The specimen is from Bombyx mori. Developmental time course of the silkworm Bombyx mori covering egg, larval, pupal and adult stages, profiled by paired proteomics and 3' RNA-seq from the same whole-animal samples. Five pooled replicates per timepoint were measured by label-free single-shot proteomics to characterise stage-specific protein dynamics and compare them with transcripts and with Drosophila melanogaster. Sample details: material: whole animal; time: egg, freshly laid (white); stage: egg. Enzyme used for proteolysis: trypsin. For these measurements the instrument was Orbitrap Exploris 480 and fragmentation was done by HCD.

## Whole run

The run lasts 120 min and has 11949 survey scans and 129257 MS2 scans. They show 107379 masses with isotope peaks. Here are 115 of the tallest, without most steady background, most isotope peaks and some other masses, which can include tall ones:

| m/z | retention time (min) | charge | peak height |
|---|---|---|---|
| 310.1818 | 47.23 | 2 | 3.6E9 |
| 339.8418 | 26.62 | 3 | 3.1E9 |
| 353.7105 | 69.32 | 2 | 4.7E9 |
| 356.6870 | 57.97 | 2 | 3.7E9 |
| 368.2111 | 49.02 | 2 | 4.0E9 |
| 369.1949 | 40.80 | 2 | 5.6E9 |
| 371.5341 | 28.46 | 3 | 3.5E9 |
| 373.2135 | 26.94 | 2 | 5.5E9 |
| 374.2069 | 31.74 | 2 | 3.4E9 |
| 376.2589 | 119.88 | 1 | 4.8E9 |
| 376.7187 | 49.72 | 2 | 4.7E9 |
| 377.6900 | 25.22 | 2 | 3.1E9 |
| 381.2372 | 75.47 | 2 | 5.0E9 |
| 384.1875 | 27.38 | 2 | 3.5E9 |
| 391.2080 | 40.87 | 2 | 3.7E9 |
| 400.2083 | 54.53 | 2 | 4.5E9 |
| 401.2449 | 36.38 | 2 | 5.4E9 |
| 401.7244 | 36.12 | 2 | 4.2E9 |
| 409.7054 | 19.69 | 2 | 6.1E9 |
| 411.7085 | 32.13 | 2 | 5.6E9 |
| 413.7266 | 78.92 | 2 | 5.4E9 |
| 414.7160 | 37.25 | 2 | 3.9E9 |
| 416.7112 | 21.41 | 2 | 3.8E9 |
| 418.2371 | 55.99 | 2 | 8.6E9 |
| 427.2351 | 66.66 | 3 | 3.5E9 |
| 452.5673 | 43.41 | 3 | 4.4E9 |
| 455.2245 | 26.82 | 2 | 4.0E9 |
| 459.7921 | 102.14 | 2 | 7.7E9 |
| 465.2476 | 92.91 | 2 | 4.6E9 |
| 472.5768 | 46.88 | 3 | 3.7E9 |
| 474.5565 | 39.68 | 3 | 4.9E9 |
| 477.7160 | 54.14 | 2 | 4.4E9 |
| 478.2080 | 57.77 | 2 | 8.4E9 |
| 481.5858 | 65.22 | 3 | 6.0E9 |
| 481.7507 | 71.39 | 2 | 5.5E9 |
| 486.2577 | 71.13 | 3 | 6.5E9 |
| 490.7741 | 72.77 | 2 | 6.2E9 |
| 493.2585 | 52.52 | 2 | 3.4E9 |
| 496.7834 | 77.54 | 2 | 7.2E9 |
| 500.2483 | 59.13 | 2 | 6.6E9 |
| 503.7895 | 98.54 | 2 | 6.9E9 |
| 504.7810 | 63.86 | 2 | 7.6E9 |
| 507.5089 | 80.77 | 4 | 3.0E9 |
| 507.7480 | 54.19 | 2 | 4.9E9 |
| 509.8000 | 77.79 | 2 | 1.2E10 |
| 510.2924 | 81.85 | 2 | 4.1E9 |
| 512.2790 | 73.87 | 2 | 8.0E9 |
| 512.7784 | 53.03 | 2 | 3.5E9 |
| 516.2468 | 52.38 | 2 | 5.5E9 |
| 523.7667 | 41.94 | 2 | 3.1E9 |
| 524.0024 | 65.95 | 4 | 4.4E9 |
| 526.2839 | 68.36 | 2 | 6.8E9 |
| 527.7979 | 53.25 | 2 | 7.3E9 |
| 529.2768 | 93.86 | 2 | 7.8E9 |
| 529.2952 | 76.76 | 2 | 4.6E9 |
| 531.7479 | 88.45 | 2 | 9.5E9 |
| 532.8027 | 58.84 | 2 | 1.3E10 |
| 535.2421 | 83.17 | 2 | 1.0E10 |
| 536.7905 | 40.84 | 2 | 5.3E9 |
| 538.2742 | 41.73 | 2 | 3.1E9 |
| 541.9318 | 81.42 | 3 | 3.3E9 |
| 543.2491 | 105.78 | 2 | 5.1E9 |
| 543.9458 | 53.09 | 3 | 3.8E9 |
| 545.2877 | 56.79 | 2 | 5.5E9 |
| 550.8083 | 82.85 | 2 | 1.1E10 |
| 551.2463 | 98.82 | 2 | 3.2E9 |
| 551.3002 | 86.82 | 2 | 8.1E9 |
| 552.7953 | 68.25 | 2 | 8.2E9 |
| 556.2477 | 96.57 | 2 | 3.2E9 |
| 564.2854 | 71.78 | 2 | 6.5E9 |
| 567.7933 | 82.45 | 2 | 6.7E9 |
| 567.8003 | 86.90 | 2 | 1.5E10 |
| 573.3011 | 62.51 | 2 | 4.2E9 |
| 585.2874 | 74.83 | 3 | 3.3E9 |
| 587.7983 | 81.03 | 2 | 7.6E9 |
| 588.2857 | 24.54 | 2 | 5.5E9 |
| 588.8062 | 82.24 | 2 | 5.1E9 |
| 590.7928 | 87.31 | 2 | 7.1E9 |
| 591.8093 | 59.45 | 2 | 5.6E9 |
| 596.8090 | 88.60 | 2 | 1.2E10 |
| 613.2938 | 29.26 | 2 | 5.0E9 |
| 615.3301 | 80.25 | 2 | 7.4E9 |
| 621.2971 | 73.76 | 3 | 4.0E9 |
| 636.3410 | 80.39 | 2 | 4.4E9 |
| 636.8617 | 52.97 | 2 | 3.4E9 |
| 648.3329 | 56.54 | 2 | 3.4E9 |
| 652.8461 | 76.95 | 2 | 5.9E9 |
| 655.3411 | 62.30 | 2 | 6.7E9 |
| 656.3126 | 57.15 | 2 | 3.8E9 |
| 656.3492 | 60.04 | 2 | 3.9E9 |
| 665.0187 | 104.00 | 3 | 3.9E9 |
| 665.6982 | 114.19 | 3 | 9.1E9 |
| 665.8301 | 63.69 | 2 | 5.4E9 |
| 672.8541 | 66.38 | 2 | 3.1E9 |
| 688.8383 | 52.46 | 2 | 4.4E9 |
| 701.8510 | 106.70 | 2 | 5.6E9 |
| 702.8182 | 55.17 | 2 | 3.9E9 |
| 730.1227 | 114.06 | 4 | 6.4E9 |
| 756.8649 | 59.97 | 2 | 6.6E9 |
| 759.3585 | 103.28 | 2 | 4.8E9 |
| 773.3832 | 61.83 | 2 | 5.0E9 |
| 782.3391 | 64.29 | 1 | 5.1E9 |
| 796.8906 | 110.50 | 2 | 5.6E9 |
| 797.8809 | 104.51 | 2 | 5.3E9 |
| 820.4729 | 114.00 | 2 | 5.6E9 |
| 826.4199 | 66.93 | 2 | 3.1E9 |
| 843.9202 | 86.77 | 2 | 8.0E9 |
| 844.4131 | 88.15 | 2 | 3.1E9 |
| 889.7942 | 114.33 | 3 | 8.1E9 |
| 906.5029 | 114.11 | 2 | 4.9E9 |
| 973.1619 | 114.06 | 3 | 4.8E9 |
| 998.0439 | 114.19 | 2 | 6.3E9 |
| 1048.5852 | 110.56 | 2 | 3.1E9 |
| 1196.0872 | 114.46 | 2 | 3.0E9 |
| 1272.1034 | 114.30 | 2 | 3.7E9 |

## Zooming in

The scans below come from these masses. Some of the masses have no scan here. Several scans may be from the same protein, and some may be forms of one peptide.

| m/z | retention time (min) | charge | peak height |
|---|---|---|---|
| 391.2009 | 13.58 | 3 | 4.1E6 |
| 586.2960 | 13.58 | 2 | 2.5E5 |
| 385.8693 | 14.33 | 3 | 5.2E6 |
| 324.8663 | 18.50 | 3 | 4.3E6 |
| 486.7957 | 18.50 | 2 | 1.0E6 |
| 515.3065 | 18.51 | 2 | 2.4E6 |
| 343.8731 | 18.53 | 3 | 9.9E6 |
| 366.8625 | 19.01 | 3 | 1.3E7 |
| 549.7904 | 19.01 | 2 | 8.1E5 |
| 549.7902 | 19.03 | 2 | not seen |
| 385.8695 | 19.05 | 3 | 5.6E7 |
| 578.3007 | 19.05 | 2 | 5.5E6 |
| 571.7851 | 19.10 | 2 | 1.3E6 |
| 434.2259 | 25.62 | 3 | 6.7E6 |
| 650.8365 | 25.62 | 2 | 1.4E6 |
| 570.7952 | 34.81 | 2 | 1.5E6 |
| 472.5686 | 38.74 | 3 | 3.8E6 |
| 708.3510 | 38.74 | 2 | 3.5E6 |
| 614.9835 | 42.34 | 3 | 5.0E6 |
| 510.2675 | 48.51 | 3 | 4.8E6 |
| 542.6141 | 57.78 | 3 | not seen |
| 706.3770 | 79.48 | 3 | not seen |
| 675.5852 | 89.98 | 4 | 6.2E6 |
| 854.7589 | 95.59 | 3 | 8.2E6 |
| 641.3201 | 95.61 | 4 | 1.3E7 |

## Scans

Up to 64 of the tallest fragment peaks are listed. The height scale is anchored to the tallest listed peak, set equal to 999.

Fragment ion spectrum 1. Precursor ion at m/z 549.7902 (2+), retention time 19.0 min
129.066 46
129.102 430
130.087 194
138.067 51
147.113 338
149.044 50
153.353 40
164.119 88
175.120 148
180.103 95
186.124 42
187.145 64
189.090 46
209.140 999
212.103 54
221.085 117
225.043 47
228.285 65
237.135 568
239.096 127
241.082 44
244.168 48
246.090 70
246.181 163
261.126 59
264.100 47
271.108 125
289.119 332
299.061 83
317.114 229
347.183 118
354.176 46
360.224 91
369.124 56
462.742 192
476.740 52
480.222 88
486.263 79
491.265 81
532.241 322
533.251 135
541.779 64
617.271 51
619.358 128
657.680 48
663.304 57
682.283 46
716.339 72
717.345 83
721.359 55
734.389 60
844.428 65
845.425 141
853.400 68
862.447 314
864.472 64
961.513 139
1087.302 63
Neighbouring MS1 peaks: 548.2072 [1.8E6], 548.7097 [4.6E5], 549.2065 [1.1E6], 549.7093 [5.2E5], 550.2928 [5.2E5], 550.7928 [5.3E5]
Peaks accounted for:
  147.113 y1+
  246.181 y2+
  360.224 y3+
  491.265 y4+
  619.358 y5+
  734.389 y6+
  862.447 y7+
  961.513 y8+
  237.135 b2+
  480.222 b4+
  853.400 b7+
  476.740 b8++
  129.102 y1-H2O+
  130.087 y1-NH3+
  844.428 y7-H2O+
  845.425 y7-NH3+
  347.183 b3-H2O+
  209.140 a2+
  246.090 internal MN
Peptide: HVQDKMNVK
Confidence: 99%

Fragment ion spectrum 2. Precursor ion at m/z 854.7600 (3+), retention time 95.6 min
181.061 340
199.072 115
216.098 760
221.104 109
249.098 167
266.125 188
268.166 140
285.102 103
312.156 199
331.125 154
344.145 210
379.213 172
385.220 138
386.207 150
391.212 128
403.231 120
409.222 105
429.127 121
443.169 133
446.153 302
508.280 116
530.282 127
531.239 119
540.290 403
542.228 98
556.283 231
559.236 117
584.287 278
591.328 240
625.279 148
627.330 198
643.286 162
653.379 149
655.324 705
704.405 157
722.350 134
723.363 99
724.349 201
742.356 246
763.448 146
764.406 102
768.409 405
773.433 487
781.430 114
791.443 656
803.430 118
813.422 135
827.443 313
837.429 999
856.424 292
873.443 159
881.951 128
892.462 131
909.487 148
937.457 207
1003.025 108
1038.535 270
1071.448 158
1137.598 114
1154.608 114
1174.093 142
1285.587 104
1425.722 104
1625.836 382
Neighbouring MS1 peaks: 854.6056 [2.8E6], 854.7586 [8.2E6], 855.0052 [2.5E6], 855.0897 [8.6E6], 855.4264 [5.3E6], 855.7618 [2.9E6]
Peaks accounted for:
  403.231 y3+
  540.290 y4+
  653.379 y5+
  781.430 y6+
  909.487 y7+
  1038.535 y8+
  1137.598 y9+
  1625.836 y13+
  813.422 y13++
  881.951 y14++
  1174.093 y19++
  216.098 b2+
  331.125 b3+
  446.153 b4+
  559.236 b5+
  385.220 y3-H2O+
  386.207 y3-NH3+
  764.406 y6-NH3+
  892.462 y7-NH3+
  873.443 y14-NH3++
  937.457 y15-NH3++
  199.072 b2-NH3+
  429.127 b4-NH3+
  531.239 a5+
  344.145 internal DDI
Peptide: SQDDIIQHPLDYVEQQIHQQK
Confidence: 99%

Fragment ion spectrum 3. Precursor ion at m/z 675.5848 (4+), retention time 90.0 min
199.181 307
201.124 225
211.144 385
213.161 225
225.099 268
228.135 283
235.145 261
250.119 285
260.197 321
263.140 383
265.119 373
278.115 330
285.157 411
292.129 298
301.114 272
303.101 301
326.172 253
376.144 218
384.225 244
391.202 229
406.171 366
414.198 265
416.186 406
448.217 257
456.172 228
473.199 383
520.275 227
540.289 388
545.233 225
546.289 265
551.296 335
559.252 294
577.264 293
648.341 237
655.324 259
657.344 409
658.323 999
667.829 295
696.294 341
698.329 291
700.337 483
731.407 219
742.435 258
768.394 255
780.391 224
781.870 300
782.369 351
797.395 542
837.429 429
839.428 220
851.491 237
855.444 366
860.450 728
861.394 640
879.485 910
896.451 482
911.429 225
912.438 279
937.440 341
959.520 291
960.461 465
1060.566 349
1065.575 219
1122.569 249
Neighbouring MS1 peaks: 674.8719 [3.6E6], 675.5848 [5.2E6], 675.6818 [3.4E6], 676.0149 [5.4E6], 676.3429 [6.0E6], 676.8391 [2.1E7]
Peaks accounted for:
  540.289 y4+
  225.099 b2+
  696.294 b6+
  937.440 b8+
  700.337 b12++
  781.870 b13++
  782.369 b13++ isotope
Peptide: HSQDDIIQHPLDYVEQQIHQQK
Confidence: 55%

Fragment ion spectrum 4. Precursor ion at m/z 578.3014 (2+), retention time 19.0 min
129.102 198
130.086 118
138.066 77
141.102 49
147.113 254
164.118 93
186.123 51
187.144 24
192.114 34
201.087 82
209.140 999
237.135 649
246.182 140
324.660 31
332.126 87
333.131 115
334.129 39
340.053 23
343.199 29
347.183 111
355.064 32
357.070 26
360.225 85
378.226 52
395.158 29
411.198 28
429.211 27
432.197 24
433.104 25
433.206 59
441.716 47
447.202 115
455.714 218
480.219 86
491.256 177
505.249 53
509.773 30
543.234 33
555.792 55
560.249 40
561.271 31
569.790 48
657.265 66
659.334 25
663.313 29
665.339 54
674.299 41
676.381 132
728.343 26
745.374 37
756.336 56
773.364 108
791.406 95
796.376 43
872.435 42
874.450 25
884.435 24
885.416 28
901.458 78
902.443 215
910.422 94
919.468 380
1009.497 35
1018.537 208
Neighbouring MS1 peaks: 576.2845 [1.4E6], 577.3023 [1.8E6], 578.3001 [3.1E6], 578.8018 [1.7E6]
Relative to scan 1, this peptide measures about 57.02 Da heavier. Recurring here: scan 1's b2+, b4+, y1+, y2+ and y3+. Shifted by that mass, divided by the ion's charge: scan 1's b7+ to 910.422, b8++ to 505.249, y5+ to 676.381, y6+ to 791.406, y7+ to 919.468.
Peaks accounted for:
  147.113 y1+
  246.182 y2+
  360.225 y3+
  676.381 y5+
  791.406 y6+
  919.468 y7+
  1018.537 y8+
  509.773 y8++
  237.135 b2+
  480.219 b4+
  665.339 b5+
  796.376 b6+
  910.422 b7+
  455.714 b7++
  1009.497 b8+
  505.249 b8++
  129.102 y1-H2O+
  130.086 y1-NH3+
  343.199 y3-NH3+
  901.458 y7-H2O+
  902.443 y7-NH3+
  347.183 b3-H2O+
  324.660 b5-NH3++
  447.202 b7-NH3++
  209.140 a2+
  569.790 precursor-NH3++
  429.211 internal QDK(cam)
  560.249 internal QDK(cam)M
Peptide: HVQDK(cam)MNVK
Confidence: 90%

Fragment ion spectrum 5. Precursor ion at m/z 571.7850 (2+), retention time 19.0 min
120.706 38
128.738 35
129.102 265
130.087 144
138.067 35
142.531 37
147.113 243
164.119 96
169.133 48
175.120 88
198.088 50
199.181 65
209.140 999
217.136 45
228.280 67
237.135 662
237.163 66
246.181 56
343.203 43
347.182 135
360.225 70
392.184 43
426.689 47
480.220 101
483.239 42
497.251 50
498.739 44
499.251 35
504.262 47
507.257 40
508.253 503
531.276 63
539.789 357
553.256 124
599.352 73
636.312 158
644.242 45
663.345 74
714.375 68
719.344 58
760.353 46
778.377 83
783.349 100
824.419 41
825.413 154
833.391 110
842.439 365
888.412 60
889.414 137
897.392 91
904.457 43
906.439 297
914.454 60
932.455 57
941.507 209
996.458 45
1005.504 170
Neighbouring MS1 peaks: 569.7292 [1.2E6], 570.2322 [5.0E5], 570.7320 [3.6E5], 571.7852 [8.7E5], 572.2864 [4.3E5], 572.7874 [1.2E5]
Compared with scan 4, the neutral mass is about 13.03 Da lighter. The peaks in common include that scan's b2+, b4+, y1+, y2+ and y3+. Shifted by that mass, divided by the ion's charge: scan 4's b6+ to 783.349, b7+ to 897.392, b8+ to 996.458, b8++ to 498.739, y5+ to 663.345.
Peaks accounted for:
  147.113 y1+
  246.181 y2+
  360.225 y3+
  507.257 y4+
  663.345 y5+
  778.377 y6+
  906.439 y7+
  1005.504 y8+
  237.135 b2+
  480.220 b4+
  636.312 b5+
  783.349 b6+
  897.392 b7+
  996.458 b8+
  498.739 b8++
  129.102 y1-H2O+
  130.087 y1-NH3+
  343.203 y3-NH3+
  599.352 y5-CH4SO+
  714.375 y6-CH4SO+
  842.439 y7-CH4SO+
  889.414 y7-NH3+
  941.507 y8-CH4SO+
  347.182 b3-H2O+
  719.344 b6-CH4SO+
  833.391 b7-CH4SO+
  932.455 b8-CH4SO+
  209.140 a2+
  539.789 precursor-CH4SO++
  499.251 internal VQDK(fo)
Peptide: HVQDK(fo)M(ox)NVK
Confidence: 90%

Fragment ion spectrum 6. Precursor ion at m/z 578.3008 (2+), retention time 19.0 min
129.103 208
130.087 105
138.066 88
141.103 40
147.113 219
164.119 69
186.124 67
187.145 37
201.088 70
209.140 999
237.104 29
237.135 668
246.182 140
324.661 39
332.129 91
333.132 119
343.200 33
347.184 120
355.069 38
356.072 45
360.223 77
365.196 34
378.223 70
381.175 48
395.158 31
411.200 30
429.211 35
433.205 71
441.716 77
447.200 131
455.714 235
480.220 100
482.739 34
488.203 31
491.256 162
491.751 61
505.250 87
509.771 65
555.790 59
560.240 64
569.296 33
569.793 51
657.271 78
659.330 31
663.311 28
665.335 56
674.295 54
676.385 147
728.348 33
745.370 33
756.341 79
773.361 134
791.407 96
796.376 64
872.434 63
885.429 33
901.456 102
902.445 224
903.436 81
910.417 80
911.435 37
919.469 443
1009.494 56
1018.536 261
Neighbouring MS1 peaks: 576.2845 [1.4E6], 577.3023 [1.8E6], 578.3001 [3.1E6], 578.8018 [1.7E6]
Same precursor as scan 4 and at about the same time. Shared peaks include scan 4's y1+, y2+, y3+, y5+, y6+, y7+, y8+ and y8++.
Peaks accounted for:
  147.113 y1+
  246.182 y2+
  360.223 y3+
  676.385 y5+
  791.407 y6+
  919.469 y7+
  1018.536 y8+
  509.771 y8++
  237.135 b2+
  365.196 b3+
  480.220 b4+
  665.335 b5+
  796.376 b6+
  910.417 b7+
  455.714 b7++
  1009.494 b8+
  505.250 b8++
  129.103 y1-H2O+
  130.087 y1-NH3+
  343.200 y3-NH3+
  901.456 y7-H2O+
  902.445 y7-NH3+
  347.184 b3-H2O+
  324.661 b5-NH3++
  447.200 b7-NH3++
  209.140 a2+
  569.296 precursor-H2O++
  569.793 precursor-NH3++
  429.211 internal QDK(cam)
Peptide: HVQDK(cam)MNVK
Confidence: 90%

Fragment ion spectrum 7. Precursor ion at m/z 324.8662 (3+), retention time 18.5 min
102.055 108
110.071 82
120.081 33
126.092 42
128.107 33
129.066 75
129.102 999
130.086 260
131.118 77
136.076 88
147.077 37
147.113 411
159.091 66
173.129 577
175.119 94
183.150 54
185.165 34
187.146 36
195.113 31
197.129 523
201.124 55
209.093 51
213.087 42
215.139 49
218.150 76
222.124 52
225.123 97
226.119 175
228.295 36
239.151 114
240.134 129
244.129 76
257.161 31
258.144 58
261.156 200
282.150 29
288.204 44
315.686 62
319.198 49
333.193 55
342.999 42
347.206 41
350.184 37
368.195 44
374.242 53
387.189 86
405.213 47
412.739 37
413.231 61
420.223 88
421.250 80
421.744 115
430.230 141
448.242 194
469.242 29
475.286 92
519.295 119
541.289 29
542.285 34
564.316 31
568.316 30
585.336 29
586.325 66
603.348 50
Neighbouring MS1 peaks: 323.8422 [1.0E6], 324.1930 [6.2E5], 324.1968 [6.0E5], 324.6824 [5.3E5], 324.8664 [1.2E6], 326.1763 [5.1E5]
Peaks accounted for:
  147.113 y1+
  261.156 y2+
  374.242 y3+
  475.286 y4+
  603.348 y5+
  129.102 y1-H2O+
  130.086 y1-NH3+
  244.129 y2-NH3+
  585.336 y5-H2O+
  586.325 y5-NH3+
  421.250 y7-H2O++
  421.744 y7-NH3++
  225.123 b2-NH3+
Peptide: LQKQTLNK
Confidence: 99%

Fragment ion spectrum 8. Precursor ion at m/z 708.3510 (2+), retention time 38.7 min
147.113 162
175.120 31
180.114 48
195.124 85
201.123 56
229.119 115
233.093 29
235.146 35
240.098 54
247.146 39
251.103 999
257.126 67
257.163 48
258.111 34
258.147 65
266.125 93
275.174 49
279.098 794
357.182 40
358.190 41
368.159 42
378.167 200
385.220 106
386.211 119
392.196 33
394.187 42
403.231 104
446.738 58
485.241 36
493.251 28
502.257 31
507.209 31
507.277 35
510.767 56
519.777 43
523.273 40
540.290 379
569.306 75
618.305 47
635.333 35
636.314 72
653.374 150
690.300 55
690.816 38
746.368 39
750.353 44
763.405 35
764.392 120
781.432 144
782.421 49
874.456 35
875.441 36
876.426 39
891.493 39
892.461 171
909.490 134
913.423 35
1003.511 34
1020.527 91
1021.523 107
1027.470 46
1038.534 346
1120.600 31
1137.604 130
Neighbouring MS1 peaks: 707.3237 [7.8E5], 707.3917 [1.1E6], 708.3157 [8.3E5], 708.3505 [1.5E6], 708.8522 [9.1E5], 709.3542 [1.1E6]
Against scan 2, the neutral mass is about 1146.57 Da lighter. Recurring here: scan 2's y3+, y4+, y5+, y6+, y7+, y8+ and y9+.
Peaks accounted for:
  147.113 y1+
  275.174 y2+
  403.231 y3+
  540.290 y4+
  653.374 y5+
  781.432 y6+
  909.490 y7+
  1038.534 y8+
  1137.604 y9+
  569.306 y9++
  279.098 b2+
  378.167 b3+
  507.209 b4+
  257.163 y2-H2O+
  258.147 y2-NH3+
  385.220 y3-H2O+
  892.461 y7-NH3+
  446.738 y7-NH3++
  1020.527 y8-H2O+
  510.767 y8-H2O++
  251.103 a2+
  201.123 internal VE-CO
  229.119 internal VE
  240.098 internal EQ-H2O
  257.126 internal QQ
  258.111 internal EQ
  266.125 internal HQ
  394.187 internal HQQ
  1021.523 y8-H2O+ isotope
Peptide: DYVEQQIHQQK
Confidence: 99%

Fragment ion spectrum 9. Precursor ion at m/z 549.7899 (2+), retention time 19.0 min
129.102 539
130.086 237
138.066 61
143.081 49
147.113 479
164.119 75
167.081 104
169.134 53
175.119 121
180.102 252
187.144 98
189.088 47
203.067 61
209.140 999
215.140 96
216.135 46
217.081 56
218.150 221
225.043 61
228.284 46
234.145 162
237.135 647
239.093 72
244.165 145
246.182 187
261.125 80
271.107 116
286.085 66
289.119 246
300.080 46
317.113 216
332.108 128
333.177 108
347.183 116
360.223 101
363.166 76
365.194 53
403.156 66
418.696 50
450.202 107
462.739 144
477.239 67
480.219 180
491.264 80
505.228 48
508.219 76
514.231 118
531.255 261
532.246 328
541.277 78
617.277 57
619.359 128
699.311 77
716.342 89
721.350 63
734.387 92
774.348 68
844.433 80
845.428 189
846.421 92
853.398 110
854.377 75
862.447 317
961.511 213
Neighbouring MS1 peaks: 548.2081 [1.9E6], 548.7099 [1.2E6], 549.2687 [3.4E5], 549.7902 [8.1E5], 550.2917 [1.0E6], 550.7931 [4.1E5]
Same precursor as scan 1 and at about the same time. Shared peaks include that scan's y1+, y2+, y3+, y4+, y5+, y6+, y7+ and y8+.
Peaks accounted for:
  147.113 y1+
  246.182 y2+
  360.223 y3+
  491.264 y4+
  619.359 y5+
  734.387 y6+
  862.447 y7+
  961.511 y8+
  237.135 b2+
  365.194 b3+
  480.219 b4+
  853.398 b7+
  129.102 y1-H2O+
  130.086 y1-NH3+
  844.433 y7-H2O+
  347.183 b3-H2O+
  721.350 b6-H2O+
  209.140 a2+
  541.277 precursor-NH3++
Peptide: HVQDKMNVK
Confidence: 99%

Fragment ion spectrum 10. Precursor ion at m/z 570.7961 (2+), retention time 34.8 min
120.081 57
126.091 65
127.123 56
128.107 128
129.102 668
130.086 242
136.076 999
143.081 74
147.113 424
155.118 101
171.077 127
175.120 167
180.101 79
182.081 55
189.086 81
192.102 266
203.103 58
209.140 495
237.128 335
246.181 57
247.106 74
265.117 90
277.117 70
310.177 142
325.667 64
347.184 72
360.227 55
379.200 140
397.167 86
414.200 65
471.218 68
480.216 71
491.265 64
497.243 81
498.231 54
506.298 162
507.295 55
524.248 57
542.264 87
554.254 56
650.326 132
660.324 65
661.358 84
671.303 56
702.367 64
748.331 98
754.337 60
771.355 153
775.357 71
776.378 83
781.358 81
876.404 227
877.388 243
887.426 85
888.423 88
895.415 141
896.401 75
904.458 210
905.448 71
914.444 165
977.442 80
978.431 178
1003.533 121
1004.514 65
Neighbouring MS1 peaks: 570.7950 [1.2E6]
Relative to scan 6, this peptide measures about 15.01 Da lighter. Shared peaks include scan 6's b4+, y1+, y2+ and y3+. Shifted by that mass: scan 6's b5+ to 650.326, b6+ to 781.358, b7+ to 895.415, y7+ to 904.458, y8+ to 1003.533.
Peaks accounted for:
  147.113 y1+
  246.181 y2+
  360.227 y3+
  491.265 y4+
  661.358 y5+
  904.458 y7+
  1003.533 y8+
  480.216 b4+
  650.326 b5+
  325.667 b5++
  781.358 b6+
  895.415 b7+
  129.102 y1-H2O+
  130.086 y1-NH3+
  887.426 y7-NH3+
  347.184 b3-H2O+
  877.388 b7-H2O+
  977.442 b8-NH3+
  209.140 a2+
  414.200 internal QDK(ac)
  126.091 K(ac)-NH3 immonium
  888.423 y7-NH3+ isotope
Peptide: HVQDK(ac)MNVK
Confidence: 90%

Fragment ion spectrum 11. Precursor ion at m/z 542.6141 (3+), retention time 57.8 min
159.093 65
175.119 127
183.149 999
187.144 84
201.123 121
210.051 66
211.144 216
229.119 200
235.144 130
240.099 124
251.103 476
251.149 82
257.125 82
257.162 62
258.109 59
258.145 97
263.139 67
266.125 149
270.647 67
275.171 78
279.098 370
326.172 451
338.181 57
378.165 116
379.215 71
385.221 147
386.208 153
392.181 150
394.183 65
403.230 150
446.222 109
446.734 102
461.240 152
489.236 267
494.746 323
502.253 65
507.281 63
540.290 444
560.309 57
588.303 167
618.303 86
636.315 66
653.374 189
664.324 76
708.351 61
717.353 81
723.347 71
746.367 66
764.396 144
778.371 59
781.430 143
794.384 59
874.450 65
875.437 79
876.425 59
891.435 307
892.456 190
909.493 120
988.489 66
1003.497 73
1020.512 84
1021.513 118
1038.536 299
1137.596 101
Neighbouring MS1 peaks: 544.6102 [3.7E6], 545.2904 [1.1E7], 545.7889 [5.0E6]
Against scan 8, this peptide measures about 210.13 Da heavier. The peaks in common include scan 8's y2+, y3+, y4+, y5+, y6+, y7+, y8+ and y9+. Moved by the same mass: scan 8's b2+ to 489.236 (b4+ here), b3+ to 588.303 (b5+ here), b4+ to 717.353 (b6+ here).
Peaks accounted for:
  275.171 y2+
  403.230 y3+
  540.290 y4+
  270.647 y4++
  653.374 y5+
  781.430 y6+
  909.493 y7+
  1038.536 y8+
  1137.596 y9+
  708.351 y11++
  211.144 b2+
  326.172 b3+
  489.236 b4+
  588.303 b5+
  717.353 b6+
  257.162 y2-H2O+
  258.145 y2-NH3+
  385.221 y3-H2O+
  386.208 y3-NH3+
  892.456 y7-NH3+
  446.734 y7-NH3++
  1021.513 y8-NH3+
  183.149 a2+
  461.240 a4+
  560.309 a5+
  201.123 internal LD-CO
  229.119 internal LD
  235.144 internal YV-CO
  240.099 internal EQ-H2O
  251.103 internal DY-CO
  251.149 internal IH
  257.125 internal QQ
  258.109 internal EQ
  263.139 internal YV
  266.125 internal HQ
  279.098 internal DY
  378.165 internal DYV
  392.181 internal LDY
  394.183 internal HQQ
Peptide: PLDYVEQQIHQQK
Confidence: 99%

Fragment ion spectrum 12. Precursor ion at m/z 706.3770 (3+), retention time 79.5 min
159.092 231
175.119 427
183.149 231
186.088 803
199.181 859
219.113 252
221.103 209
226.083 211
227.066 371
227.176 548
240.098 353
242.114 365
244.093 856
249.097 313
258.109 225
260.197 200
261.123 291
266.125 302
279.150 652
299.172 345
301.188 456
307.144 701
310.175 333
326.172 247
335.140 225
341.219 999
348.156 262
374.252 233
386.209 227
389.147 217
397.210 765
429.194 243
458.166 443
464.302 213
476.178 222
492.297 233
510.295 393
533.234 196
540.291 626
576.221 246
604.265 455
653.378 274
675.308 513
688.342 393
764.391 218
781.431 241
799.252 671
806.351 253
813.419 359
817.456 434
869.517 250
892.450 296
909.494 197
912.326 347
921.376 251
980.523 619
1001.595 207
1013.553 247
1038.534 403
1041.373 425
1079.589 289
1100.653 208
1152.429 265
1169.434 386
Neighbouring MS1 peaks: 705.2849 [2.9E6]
Relative to scan 2, the neutral mass is about 445.15 Da lighter. The peaks in common include that scan's y4+, y5+, y6+, y7+, y8+ and y13++.
Peaks accounted for:
  540.291 y4+
  653.378 y5+
  781.431 y6+
  909.494 y7+
  1038.534 y8+
  813.419 y13++
  227.176 b2+
  492.297 b4+
  817.456 b7+
  980.523 b8+
  1079.589 b9+
  386.209 y3-NH3+
  199.181 a2+
  464.302 a4+
  326.172 internal PLD
Peptide: IIQHPLDYVEQQIHQQK
Confidence: 99%

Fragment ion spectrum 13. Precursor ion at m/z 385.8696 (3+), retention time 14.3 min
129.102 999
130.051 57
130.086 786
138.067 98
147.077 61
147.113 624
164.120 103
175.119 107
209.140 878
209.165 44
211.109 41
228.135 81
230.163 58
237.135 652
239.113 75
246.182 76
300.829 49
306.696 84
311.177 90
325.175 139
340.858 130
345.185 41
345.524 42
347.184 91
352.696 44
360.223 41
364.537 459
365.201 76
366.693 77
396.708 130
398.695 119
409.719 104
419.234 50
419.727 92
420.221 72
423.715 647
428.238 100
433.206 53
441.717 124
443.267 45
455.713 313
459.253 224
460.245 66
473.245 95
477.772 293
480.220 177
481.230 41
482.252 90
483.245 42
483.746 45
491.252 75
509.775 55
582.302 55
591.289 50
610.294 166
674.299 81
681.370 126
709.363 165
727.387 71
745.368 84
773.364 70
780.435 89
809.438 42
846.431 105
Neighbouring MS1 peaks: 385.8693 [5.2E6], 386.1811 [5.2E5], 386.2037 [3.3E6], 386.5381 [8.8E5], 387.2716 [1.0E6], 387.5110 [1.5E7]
Peaks accounted for:
  147.113 y1+
  246.182 y2+
  360.223 y3+
  460.245 y7++
  509.775 y8++
  237.135 b2+
  480.220 b4+
  398.695 b6++
  455.713 b7++
  129.102 y1-H2O+
  130.086 y1-NH3+
  347.184 b3-H2O+
  591.289 b5-NH3+
  209.140 a2+
Peptide: HVQDKM(cam)NVK
Confidence: 35%
Alternatives: HVQDK(cam)MNVK, 35%

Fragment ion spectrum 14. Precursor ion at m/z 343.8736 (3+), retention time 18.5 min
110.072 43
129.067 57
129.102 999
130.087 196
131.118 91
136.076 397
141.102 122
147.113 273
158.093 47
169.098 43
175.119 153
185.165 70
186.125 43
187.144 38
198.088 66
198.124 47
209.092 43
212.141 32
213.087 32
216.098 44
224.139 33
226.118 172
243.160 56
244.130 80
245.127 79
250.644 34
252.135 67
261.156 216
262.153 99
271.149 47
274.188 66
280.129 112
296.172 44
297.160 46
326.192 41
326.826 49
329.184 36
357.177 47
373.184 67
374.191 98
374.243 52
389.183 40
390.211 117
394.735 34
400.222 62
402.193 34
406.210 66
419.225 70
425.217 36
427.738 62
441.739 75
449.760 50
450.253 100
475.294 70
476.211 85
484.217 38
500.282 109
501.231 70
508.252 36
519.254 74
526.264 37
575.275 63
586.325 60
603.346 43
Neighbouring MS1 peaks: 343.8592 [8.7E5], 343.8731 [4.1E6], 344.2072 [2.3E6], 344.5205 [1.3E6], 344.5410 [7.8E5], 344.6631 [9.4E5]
Compared with scan 7, this peptide measures about 57.02 Da heavier. Shared peaks include that scan's y1+, y2+, y3+ and y5+.
Peaks accounted for:
  147.113 y1+
  261.156 y2+
  374.243 y3+
  603.346 y5+
  394.735 y6++
  129.102 y1-H2O+
  130.087 y1-NH3+
  244.130 y2-NH3+
  586.325 y5-NH3+
  449.760 y7-H2O++
  450.253 y7-NH3++
  224.139 b2-H2O+
  329.184 internal TLN
Peptide: LQK(cam)QTLNK
Confidence: 80%
Alternatives: (cam)-LQKQTLNK, 10%

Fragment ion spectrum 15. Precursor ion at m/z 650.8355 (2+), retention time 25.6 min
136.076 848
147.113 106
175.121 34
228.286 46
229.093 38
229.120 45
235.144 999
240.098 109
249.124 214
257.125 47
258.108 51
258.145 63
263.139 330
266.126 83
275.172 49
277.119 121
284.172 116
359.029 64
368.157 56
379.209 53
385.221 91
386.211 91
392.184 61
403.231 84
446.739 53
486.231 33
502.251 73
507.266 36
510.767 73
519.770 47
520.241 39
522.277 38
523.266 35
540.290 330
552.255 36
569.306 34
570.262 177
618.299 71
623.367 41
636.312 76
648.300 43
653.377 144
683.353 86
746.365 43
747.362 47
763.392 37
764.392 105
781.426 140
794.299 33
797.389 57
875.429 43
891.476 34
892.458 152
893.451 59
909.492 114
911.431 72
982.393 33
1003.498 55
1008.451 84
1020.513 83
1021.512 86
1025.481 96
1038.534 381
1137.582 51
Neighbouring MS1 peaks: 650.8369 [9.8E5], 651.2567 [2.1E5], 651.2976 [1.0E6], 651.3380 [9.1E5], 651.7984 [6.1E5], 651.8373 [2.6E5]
Relative to scan 8, the neutral mass is about 115.03 Da lighter. Recurring here: scan 8's y2+, y3+, y4+, y5+, y6+, y7+, y8+ and y9++. Moved by the same mass: scan 8's b3+ to 263.139 (b2+ here), b4+ to 392.184 (b3+ here).
Peaks accounted for:
  147.113 y1+
  275.172 y2+
  403.231 y3+
  540.290 y4+
  653.377 y5+
  781.426 y6+
  909.492 y7+
  1038.534 y8+
  519.770 y8++
  569.306 y9++
  263.139 b2+
  392.184 b3+
  520.241 b4+
  648.300 b5+
  258.145 y2-NH3+
  385.221 y3-H2O+
  522.277 y4-H2O+
  523.266 y4-NH3+
  892.458 y7-NH3+
  446.739 y7-NH3++
  1021.512 y8-NH3+
  510.767 y8-H2O++
  235.144 a2+
  229.120 internal VE
  240.098 internal EQ-H2O
  257.125 internal QQ
  258.108 internal EQ
  266.126 internal HQ
  379.209 internal QIH
  507.266 internal QQIH
  136.076 Y immonium
Peptide: YVEQQIHQQK
Confidence: 99%

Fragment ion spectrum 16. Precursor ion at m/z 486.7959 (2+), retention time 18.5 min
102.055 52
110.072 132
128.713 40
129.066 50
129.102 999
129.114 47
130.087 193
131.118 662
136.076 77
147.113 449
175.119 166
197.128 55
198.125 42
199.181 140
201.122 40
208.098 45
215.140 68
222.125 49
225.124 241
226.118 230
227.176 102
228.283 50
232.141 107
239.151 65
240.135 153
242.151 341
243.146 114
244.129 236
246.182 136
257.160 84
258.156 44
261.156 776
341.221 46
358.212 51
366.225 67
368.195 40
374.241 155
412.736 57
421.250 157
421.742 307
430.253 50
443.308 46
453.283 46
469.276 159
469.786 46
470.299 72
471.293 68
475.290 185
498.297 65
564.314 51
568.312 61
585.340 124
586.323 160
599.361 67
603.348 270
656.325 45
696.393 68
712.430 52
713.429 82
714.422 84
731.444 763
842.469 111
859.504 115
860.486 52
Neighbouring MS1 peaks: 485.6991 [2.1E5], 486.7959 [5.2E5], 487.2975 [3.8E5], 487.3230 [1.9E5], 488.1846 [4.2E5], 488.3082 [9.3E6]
The same neutral mass as scan 7, in a different charge state and at about the same time. The peaks in common include that scan's y1+, y2+, y3+, y4+ and y5+.
Peaks accounted for:
  147.113 y1+
  261.156 y2+
  374.241 y3+
  475.290 y4+
  603.348 y5+
  731.444 y6+
  366.225 y6++
  859.504 y7+
  430.253 y7++
  242.151 b2+
  498.297 b4+
  599.361 b5+
  712.430 b6+
  129.102 y1-H2O+
  130.087 y1-NH3+
  243.146 y2-H2O+
  244.129 y2-NH3+
  585.340 y5-H2O+
  586.323 y5-NH3+
  713.429 y6-H2O+
  714.422 y6-NH3+
  842.469 y7-NH3+
  421.250 y7-H2O++
  421.742 y7-NH3++
  225.124 b2-NH3+
  197.128 internal TL-H2O
  215.140 internal TL
  257.160 internal QK
  358.212 internal KQT
  471.293 internal KQTL
Peptide: LQKQTLNK
Confidence: 99%

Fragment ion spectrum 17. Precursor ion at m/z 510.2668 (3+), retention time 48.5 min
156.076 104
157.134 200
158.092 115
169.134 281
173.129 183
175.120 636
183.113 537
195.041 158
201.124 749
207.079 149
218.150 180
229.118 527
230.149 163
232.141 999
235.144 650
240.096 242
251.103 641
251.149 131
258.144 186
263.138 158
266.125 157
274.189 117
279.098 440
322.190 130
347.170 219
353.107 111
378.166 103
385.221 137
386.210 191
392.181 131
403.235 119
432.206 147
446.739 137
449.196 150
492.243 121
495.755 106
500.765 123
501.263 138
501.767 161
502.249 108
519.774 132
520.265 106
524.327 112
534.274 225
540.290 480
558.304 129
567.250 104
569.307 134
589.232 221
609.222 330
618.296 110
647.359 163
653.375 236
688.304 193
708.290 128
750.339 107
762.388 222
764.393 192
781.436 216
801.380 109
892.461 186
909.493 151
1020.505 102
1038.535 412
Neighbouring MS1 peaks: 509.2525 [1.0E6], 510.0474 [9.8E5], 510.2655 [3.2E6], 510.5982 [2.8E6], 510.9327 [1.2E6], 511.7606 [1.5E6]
Compared with scan 11, this peptide measures about 97.04 Da lighter. Shared peaks include that scan's y3+, y4+, y5+, y6+, y7+ and y8+.
Peaks accounted for:
  403.235 y3+
  540.290 y4+
  653.375 y5+
  781.436 y6+
  909.493 y7+
  1038.535 y8+
  519.774 y8++
  569.307 y9++
  229.118 b2+
  392.181 b3+
  258.144 y2-NH3+
  385.221 y3-H2O+
  386.210 y3-NH3+
  892.461 y7-NH3+
  446.739 y7-NH3++
  201.124 a2+
  378.166 internal DYV
Peptide: LDYVEQQIHQQK
Confidence: 90%

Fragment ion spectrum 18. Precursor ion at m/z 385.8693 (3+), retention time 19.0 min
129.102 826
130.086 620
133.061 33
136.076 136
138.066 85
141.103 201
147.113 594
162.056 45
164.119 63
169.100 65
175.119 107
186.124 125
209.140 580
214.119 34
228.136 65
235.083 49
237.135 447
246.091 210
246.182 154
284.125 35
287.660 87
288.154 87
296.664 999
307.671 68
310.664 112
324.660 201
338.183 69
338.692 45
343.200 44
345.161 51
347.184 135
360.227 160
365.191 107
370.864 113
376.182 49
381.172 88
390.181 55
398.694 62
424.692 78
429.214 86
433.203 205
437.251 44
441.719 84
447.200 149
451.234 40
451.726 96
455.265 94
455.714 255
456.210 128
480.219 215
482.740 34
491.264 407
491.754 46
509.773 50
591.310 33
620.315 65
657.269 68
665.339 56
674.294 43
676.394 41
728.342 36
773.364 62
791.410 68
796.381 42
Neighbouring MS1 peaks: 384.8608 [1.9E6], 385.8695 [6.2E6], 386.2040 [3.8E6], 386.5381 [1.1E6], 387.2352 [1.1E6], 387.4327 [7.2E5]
The same neutral mass as scan 6, in a different charge state and at about the same time. The peaks in common include that scan's b5+, b6+, b7++, y1+, y2+, y3+, y6+ and y8++.
Peaks accounted for:
  147.113 y1+
  246.182 y2+
  360.227 y3+
  491.264 y4+
  338.692 y5++
  791.410 y6+
  509.773 y8++
  237.135 b2+
  365.191 b3+
  480.219 b4+
  665.339 b5+
  796.381 b6+
  398.694 b6++
  455.714 b7++
  129.102 y1-H2O+
  130.086 y1-NH3+
  343.200 y3-NH3+
  451.234 y7-H2O++
  451.726 y7-NH3++
  347.184 b3-H2O+
  324.660 b5-NH3++
  390.181 b6-NH3++
  447.200 b7-NH3++
  209.140 a2+
  186.124 internal NV-CO
  214.119 internal NV
  228.136 internal VQ
  246.091 internal MN
  345.161 internal MNV
Peptide: HVQDK(cam)MNVK
Confidence: 90%

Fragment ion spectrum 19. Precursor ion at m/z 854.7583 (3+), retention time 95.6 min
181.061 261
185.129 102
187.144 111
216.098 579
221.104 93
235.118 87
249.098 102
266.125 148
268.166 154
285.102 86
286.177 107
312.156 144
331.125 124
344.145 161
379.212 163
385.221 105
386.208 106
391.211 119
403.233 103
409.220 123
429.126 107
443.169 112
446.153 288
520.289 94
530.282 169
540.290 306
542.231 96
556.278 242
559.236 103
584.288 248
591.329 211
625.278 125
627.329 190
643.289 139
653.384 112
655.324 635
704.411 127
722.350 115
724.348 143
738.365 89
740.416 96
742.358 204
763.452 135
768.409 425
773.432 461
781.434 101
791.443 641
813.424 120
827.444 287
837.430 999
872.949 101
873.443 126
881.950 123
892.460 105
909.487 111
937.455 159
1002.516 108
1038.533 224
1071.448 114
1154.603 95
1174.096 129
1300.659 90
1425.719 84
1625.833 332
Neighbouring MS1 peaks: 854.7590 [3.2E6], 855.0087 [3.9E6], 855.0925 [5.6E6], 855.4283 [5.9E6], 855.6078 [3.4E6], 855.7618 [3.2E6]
Same precursor as scan 2 and at about the same time. Recurring here: that scan's y5+, y6+, y7+, y8+, y13+, y13++, y14++ and y19++.
Peaks accounted for:
  403.233 y3+
  540.290 y4+
  653.384 y5+
  781.434 y6+
  909.487 y7+
  1038.533 y8+
  1300.659 y10+
  1625.833 y13+
  813.424 y13++
  881.950 y14++
  1002.516 y16++
  1174.096 y19++
  216.098 b2+
  331.125 b3+
  446.153 b4+
  559.236 b5+
  937.455 b8+
  385.221 y3-H2O+
  386.208 y3-NH3+
  892.460 y7-NH3+
  872.949 y14-H2O++
  873.443 y14-NH3++
  429.126 b4-NH3+
  344.145 internal DDI
  379.212 internal IQH
Peptide: SQDDIIQHPLDYVEQQIHQQK
Confidence: 99%

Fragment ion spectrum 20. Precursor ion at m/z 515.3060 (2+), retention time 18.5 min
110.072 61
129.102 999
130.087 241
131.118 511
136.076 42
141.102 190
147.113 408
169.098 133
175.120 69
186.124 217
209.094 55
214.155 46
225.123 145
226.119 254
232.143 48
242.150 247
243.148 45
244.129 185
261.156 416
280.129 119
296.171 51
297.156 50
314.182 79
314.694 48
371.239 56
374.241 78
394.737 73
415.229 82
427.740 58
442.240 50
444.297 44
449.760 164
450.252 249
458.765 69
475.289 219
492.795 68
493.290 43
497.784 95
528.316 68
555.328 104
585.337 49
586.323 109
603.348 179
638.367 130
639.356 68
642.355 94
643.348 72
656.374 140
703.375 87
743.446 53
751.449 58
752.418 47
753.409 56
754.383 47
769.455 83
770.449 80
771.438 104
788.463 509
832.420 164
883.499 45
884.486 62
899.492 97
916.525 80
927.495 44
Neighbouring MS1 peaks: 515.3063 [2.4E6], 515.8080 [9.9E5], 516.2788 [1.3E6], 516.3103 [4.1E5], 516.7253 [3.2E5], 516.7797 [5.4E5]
Against scan 16, this peptide measures about 57.02 Da heavier. The peaks in common include scan 16's b2+, y1+, y2+, y3+, y4+ and y5+. Moved by the same mass, divided by the ion's charge: that scan's b4+ to 555.328, b5+ to 656.374, b6+ to 769.455, y6+ to 788.463, y6++ to 394.737.
Peaks accounted for:
  147.113 y1+
  261.156 y2+
  374.241 y3+
  475.289 y4+
  603.348 y5+
  788.463 y6+
  394.737 y6++
  916.525 y7+
  458.765 y7++
  242.150 b2+
  555.328 b4+
  656.374 b5+
  769.455 b6+
  883.499 b7+
  129.102 y1-H2O+
  130.087 y1-NH3+
  244.129 y2-NH3+
  585.337 y5-H2O+
  586.323 y5-NH3+
  770.449 y6-H2O+
  771.438 y6-NH3+
  899.492 y7-NH3+
  449.760 y7-H2O++
  450.252 y7-NH3++
  225.123 b2-NH3+
  638.367 b5-H2O+
  751.449 b6-H2O+
  214.155 a2+
  314.182 internal QK(cam)
  415.229 internal K(cam)QT
  442.240 internal QK(cam)Q
  528.316 internal K(cam)QTL
Peptide: LQK(cam)QTLNK
Confidence: 90%

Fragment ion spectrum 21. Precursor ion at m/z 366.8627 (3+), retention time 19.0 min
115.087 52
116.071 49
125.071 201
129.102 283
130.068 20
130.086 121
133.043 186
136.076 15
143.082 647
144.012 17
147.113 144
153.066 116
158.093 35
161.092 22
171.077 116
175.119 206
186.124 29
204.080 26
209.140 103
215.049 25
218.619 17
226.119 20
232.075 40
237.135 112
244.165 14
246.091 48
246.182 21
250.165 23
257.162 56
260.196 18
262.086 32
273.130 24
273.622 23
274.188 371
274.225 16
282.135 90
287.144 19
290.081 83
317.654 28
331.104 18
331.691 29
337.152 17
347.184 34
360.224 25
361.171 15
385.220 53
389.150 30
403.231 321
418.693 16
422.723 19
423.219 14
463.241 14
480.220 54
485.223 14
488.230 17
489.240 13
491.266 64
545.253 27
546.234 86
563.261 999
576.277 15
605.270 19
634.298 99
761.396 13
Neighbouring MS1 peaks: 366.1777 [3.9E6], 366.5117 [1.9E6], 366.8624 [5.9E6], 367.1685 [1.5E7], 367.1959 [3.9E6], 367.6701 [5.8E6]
Same neutral mass as scan 1, at another charge and at about the same time. The peaks in common include that scan's b2+, b4+, y1+, y2+, y3+ and y4+.
Peaks accounted for:
  147.113 y1+
  246.182 y2+
  360.224 y3+
  491.266 y4+
  237.135 b2+
  480.220 b4+
  129.102 y1-H2O+
  130.086 y1-NH3+
  422.723 y7-H2O++
  347.184 b3-H2O+
  418.693 b7-NH3++
  209.140 a2+
Peptide: HVQDKMNVK
Confidence: 90%

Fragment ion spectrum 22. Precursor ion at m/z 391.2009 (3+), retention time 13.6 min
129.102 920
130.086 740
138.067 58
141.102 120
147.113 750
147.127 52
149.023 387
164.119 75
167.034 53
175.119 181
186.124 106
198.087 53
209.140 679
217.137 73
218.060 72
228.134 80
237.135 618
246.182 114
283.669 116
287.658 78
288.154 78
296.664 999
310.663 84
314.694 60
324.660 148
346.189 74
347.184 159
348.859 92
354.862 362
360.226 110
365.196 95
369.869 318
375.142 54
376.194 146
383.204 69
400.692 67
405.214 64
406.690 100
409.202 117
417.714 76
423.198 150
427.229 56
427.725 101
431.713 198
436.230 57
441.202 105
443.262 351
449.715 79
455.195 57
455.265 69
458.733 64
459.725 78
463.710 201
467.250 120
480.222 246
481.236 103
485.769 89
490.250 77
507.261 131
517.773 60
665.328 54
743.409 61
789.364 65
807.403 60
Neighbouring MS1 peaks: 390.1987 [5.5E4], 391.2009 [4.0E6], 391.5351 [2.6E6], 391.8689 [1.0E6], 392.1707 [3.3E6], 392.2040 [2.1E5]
Relative to scan 4, the neutral mass is about 15.99 Da heavier. Shared peaks include that scan's b2+, b4+, y1+, y2+ and y3+. Shifted by that mass, divided by the ion's charge: that scan's b7++ to 463.710, y6+ to 807.403, y8++ to 517.773.
Peaks accounted for:
  147.113 y1+
  246.182 y2+
  360.226 y3+
  507.261 y4+
  807.403 y6+
  517.773 y8++
  237.135 b2+
  365.196 b3+
  480.222 b4+
  406.690 b6++
  463.710 b7++
  129.102 y1-H2O+
  130.086 y1-NH3+
  443.262 y4-CH4SO+
  743.409 y6-CH4SO+
  459.725 y7-NH3++
  485.769 y8-CH4SO++
  347.184 b3-H2O+
  324.660 b5-NH3++
  455.195 b7-NH3++
  209.140 a2+
  369.869 precursor-CH4SO+++
Peptide: HVQDK(cam)M(ox)NVK
Confidence: 90%

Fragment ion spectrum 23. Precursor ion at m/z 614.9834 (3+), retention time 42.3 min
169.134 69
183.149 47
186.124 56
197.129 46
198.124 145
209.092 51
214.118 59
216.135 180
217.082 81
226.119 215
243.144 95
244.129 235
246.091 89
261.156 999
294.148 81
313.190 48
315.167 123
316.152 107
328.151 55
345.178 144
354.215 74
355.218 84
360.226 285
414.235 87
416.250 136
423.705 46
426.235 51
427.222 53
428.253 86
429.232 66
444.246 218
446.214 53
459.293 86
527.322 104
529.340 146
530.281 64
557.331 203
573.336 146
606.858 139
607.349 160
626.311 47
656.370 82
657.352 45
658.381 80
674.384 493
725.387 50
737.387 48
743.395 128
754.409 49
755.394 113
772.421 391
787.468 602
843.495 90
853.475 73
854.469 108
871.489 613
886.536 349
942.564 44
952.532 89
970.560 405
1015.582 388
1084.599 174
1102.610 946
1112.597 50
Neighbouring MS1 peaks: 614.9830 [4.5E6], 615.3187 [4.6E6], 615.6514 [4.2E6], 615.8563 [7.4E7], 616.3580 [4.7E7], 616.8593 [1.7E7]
Peaks accounted for: no assignments
Peptide: no reliable match

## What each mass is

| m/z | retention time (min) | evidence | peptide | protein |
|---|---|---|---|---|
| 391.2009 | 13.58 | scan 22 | HVQDK(cam)M(ox)NVK | Egg-specific protein (Q17219) |
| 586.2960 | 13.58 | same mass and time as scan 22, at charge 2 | HVQDK(cam)M(ox)NVK | Egg-specific protein (Q17219) |
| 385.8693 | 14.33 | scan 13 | HVQDKM(cam)NVK (only a guess) | Egg-specific protein (Q17219), if the peptide is right |
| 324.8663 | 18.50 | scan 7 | LQKQTLNK | Egg-specific protein (Q17219) |
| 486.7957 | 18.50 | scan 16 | LQKQTLNK | Egg-specific protein (Q17219) |
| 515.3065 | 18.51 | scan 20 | LQK(cam)QTLNK | Egg-specific protein (Q17219) |
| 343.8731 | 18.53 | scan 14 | LQK(cam)QTLNK (site uncertain) | Egg-specific protein (Q17219) |
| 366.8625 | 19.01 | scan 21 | HVQDKMNVK | Egg-specific protein (Q17219) |
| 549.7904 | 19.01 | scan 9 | HVQDKMNVK | Egg-specific protein (Q17219) |
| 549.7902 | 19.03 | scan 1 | HVQDKMNVK | Egg-specific protein (Q17219) |
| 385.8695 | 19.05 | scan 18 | HVQDK(cam)MNVK | Egg-specific protein (Q17219) |
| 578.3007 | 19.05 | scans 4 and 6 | HVQDK(cam)MNVK | Egg-specific protein (Q17219) |
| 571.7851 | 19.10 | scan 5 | HVQDK(fo)M(ox)NVK | Egg-specific protein (Q17219) |
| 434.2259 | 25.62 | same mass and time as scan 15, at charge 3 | YVEQQIHQQK | Egg-specific protein (Q17219) |
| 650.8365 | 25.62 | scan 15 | YVEQQIHQQK | Egg-specific protein (Q17219) |
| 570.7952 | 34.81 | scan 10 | HVQDK(ac)MNVK | Egg-specific protein (Q17219) |
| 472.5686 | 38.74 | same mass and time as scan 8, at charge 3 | DYVEQQIHQQK | Egg-specific protein (Q17219) |
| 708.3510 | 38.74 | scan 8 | DYVEQQIHQQK | Egg-specific protein (Q17219) |
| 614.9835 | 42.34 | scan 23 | not assigned | - |
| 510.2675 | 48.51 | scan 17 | LDYVEQQIHQQK | Egg-specific protein (Q17219) |
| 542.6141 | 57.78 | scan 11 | PLDYVEQQIHQQK | Egg-specific protein (Q17219) |
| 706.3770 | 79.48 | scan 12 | IIQHPLDYVEQQIHQQK | Egg-specific protein (Q17219) |
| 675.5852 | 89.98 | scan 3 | HSQDDIIQHPLDYVEQQIHQQK (uncertain) | Egg-specific protein (Q17219), if the peptide is right |
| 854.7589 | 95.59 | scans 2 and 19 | SQDDIIQHPLDYVEQQIHQQK | Egg-specific protein (Q17219) |
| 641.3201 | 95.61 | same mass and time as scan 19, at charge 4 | SQDDIIQHPLDYVEQQIHQQK | Egg-specific protein (Q17219) |

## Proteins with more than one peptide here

- Scans 1, 2, 4, 5, 6, 7, 8, 9, 10, 11, 12, 14, 15, 16, 17, 18, 19, 20, 21 and 22: 8 peptides of Egg-specific protein (693022, Q17219). These scans cover residues 27-47, 50-57 and 97-105 of its 559 residues. Scans 3 and 13 may belong here too.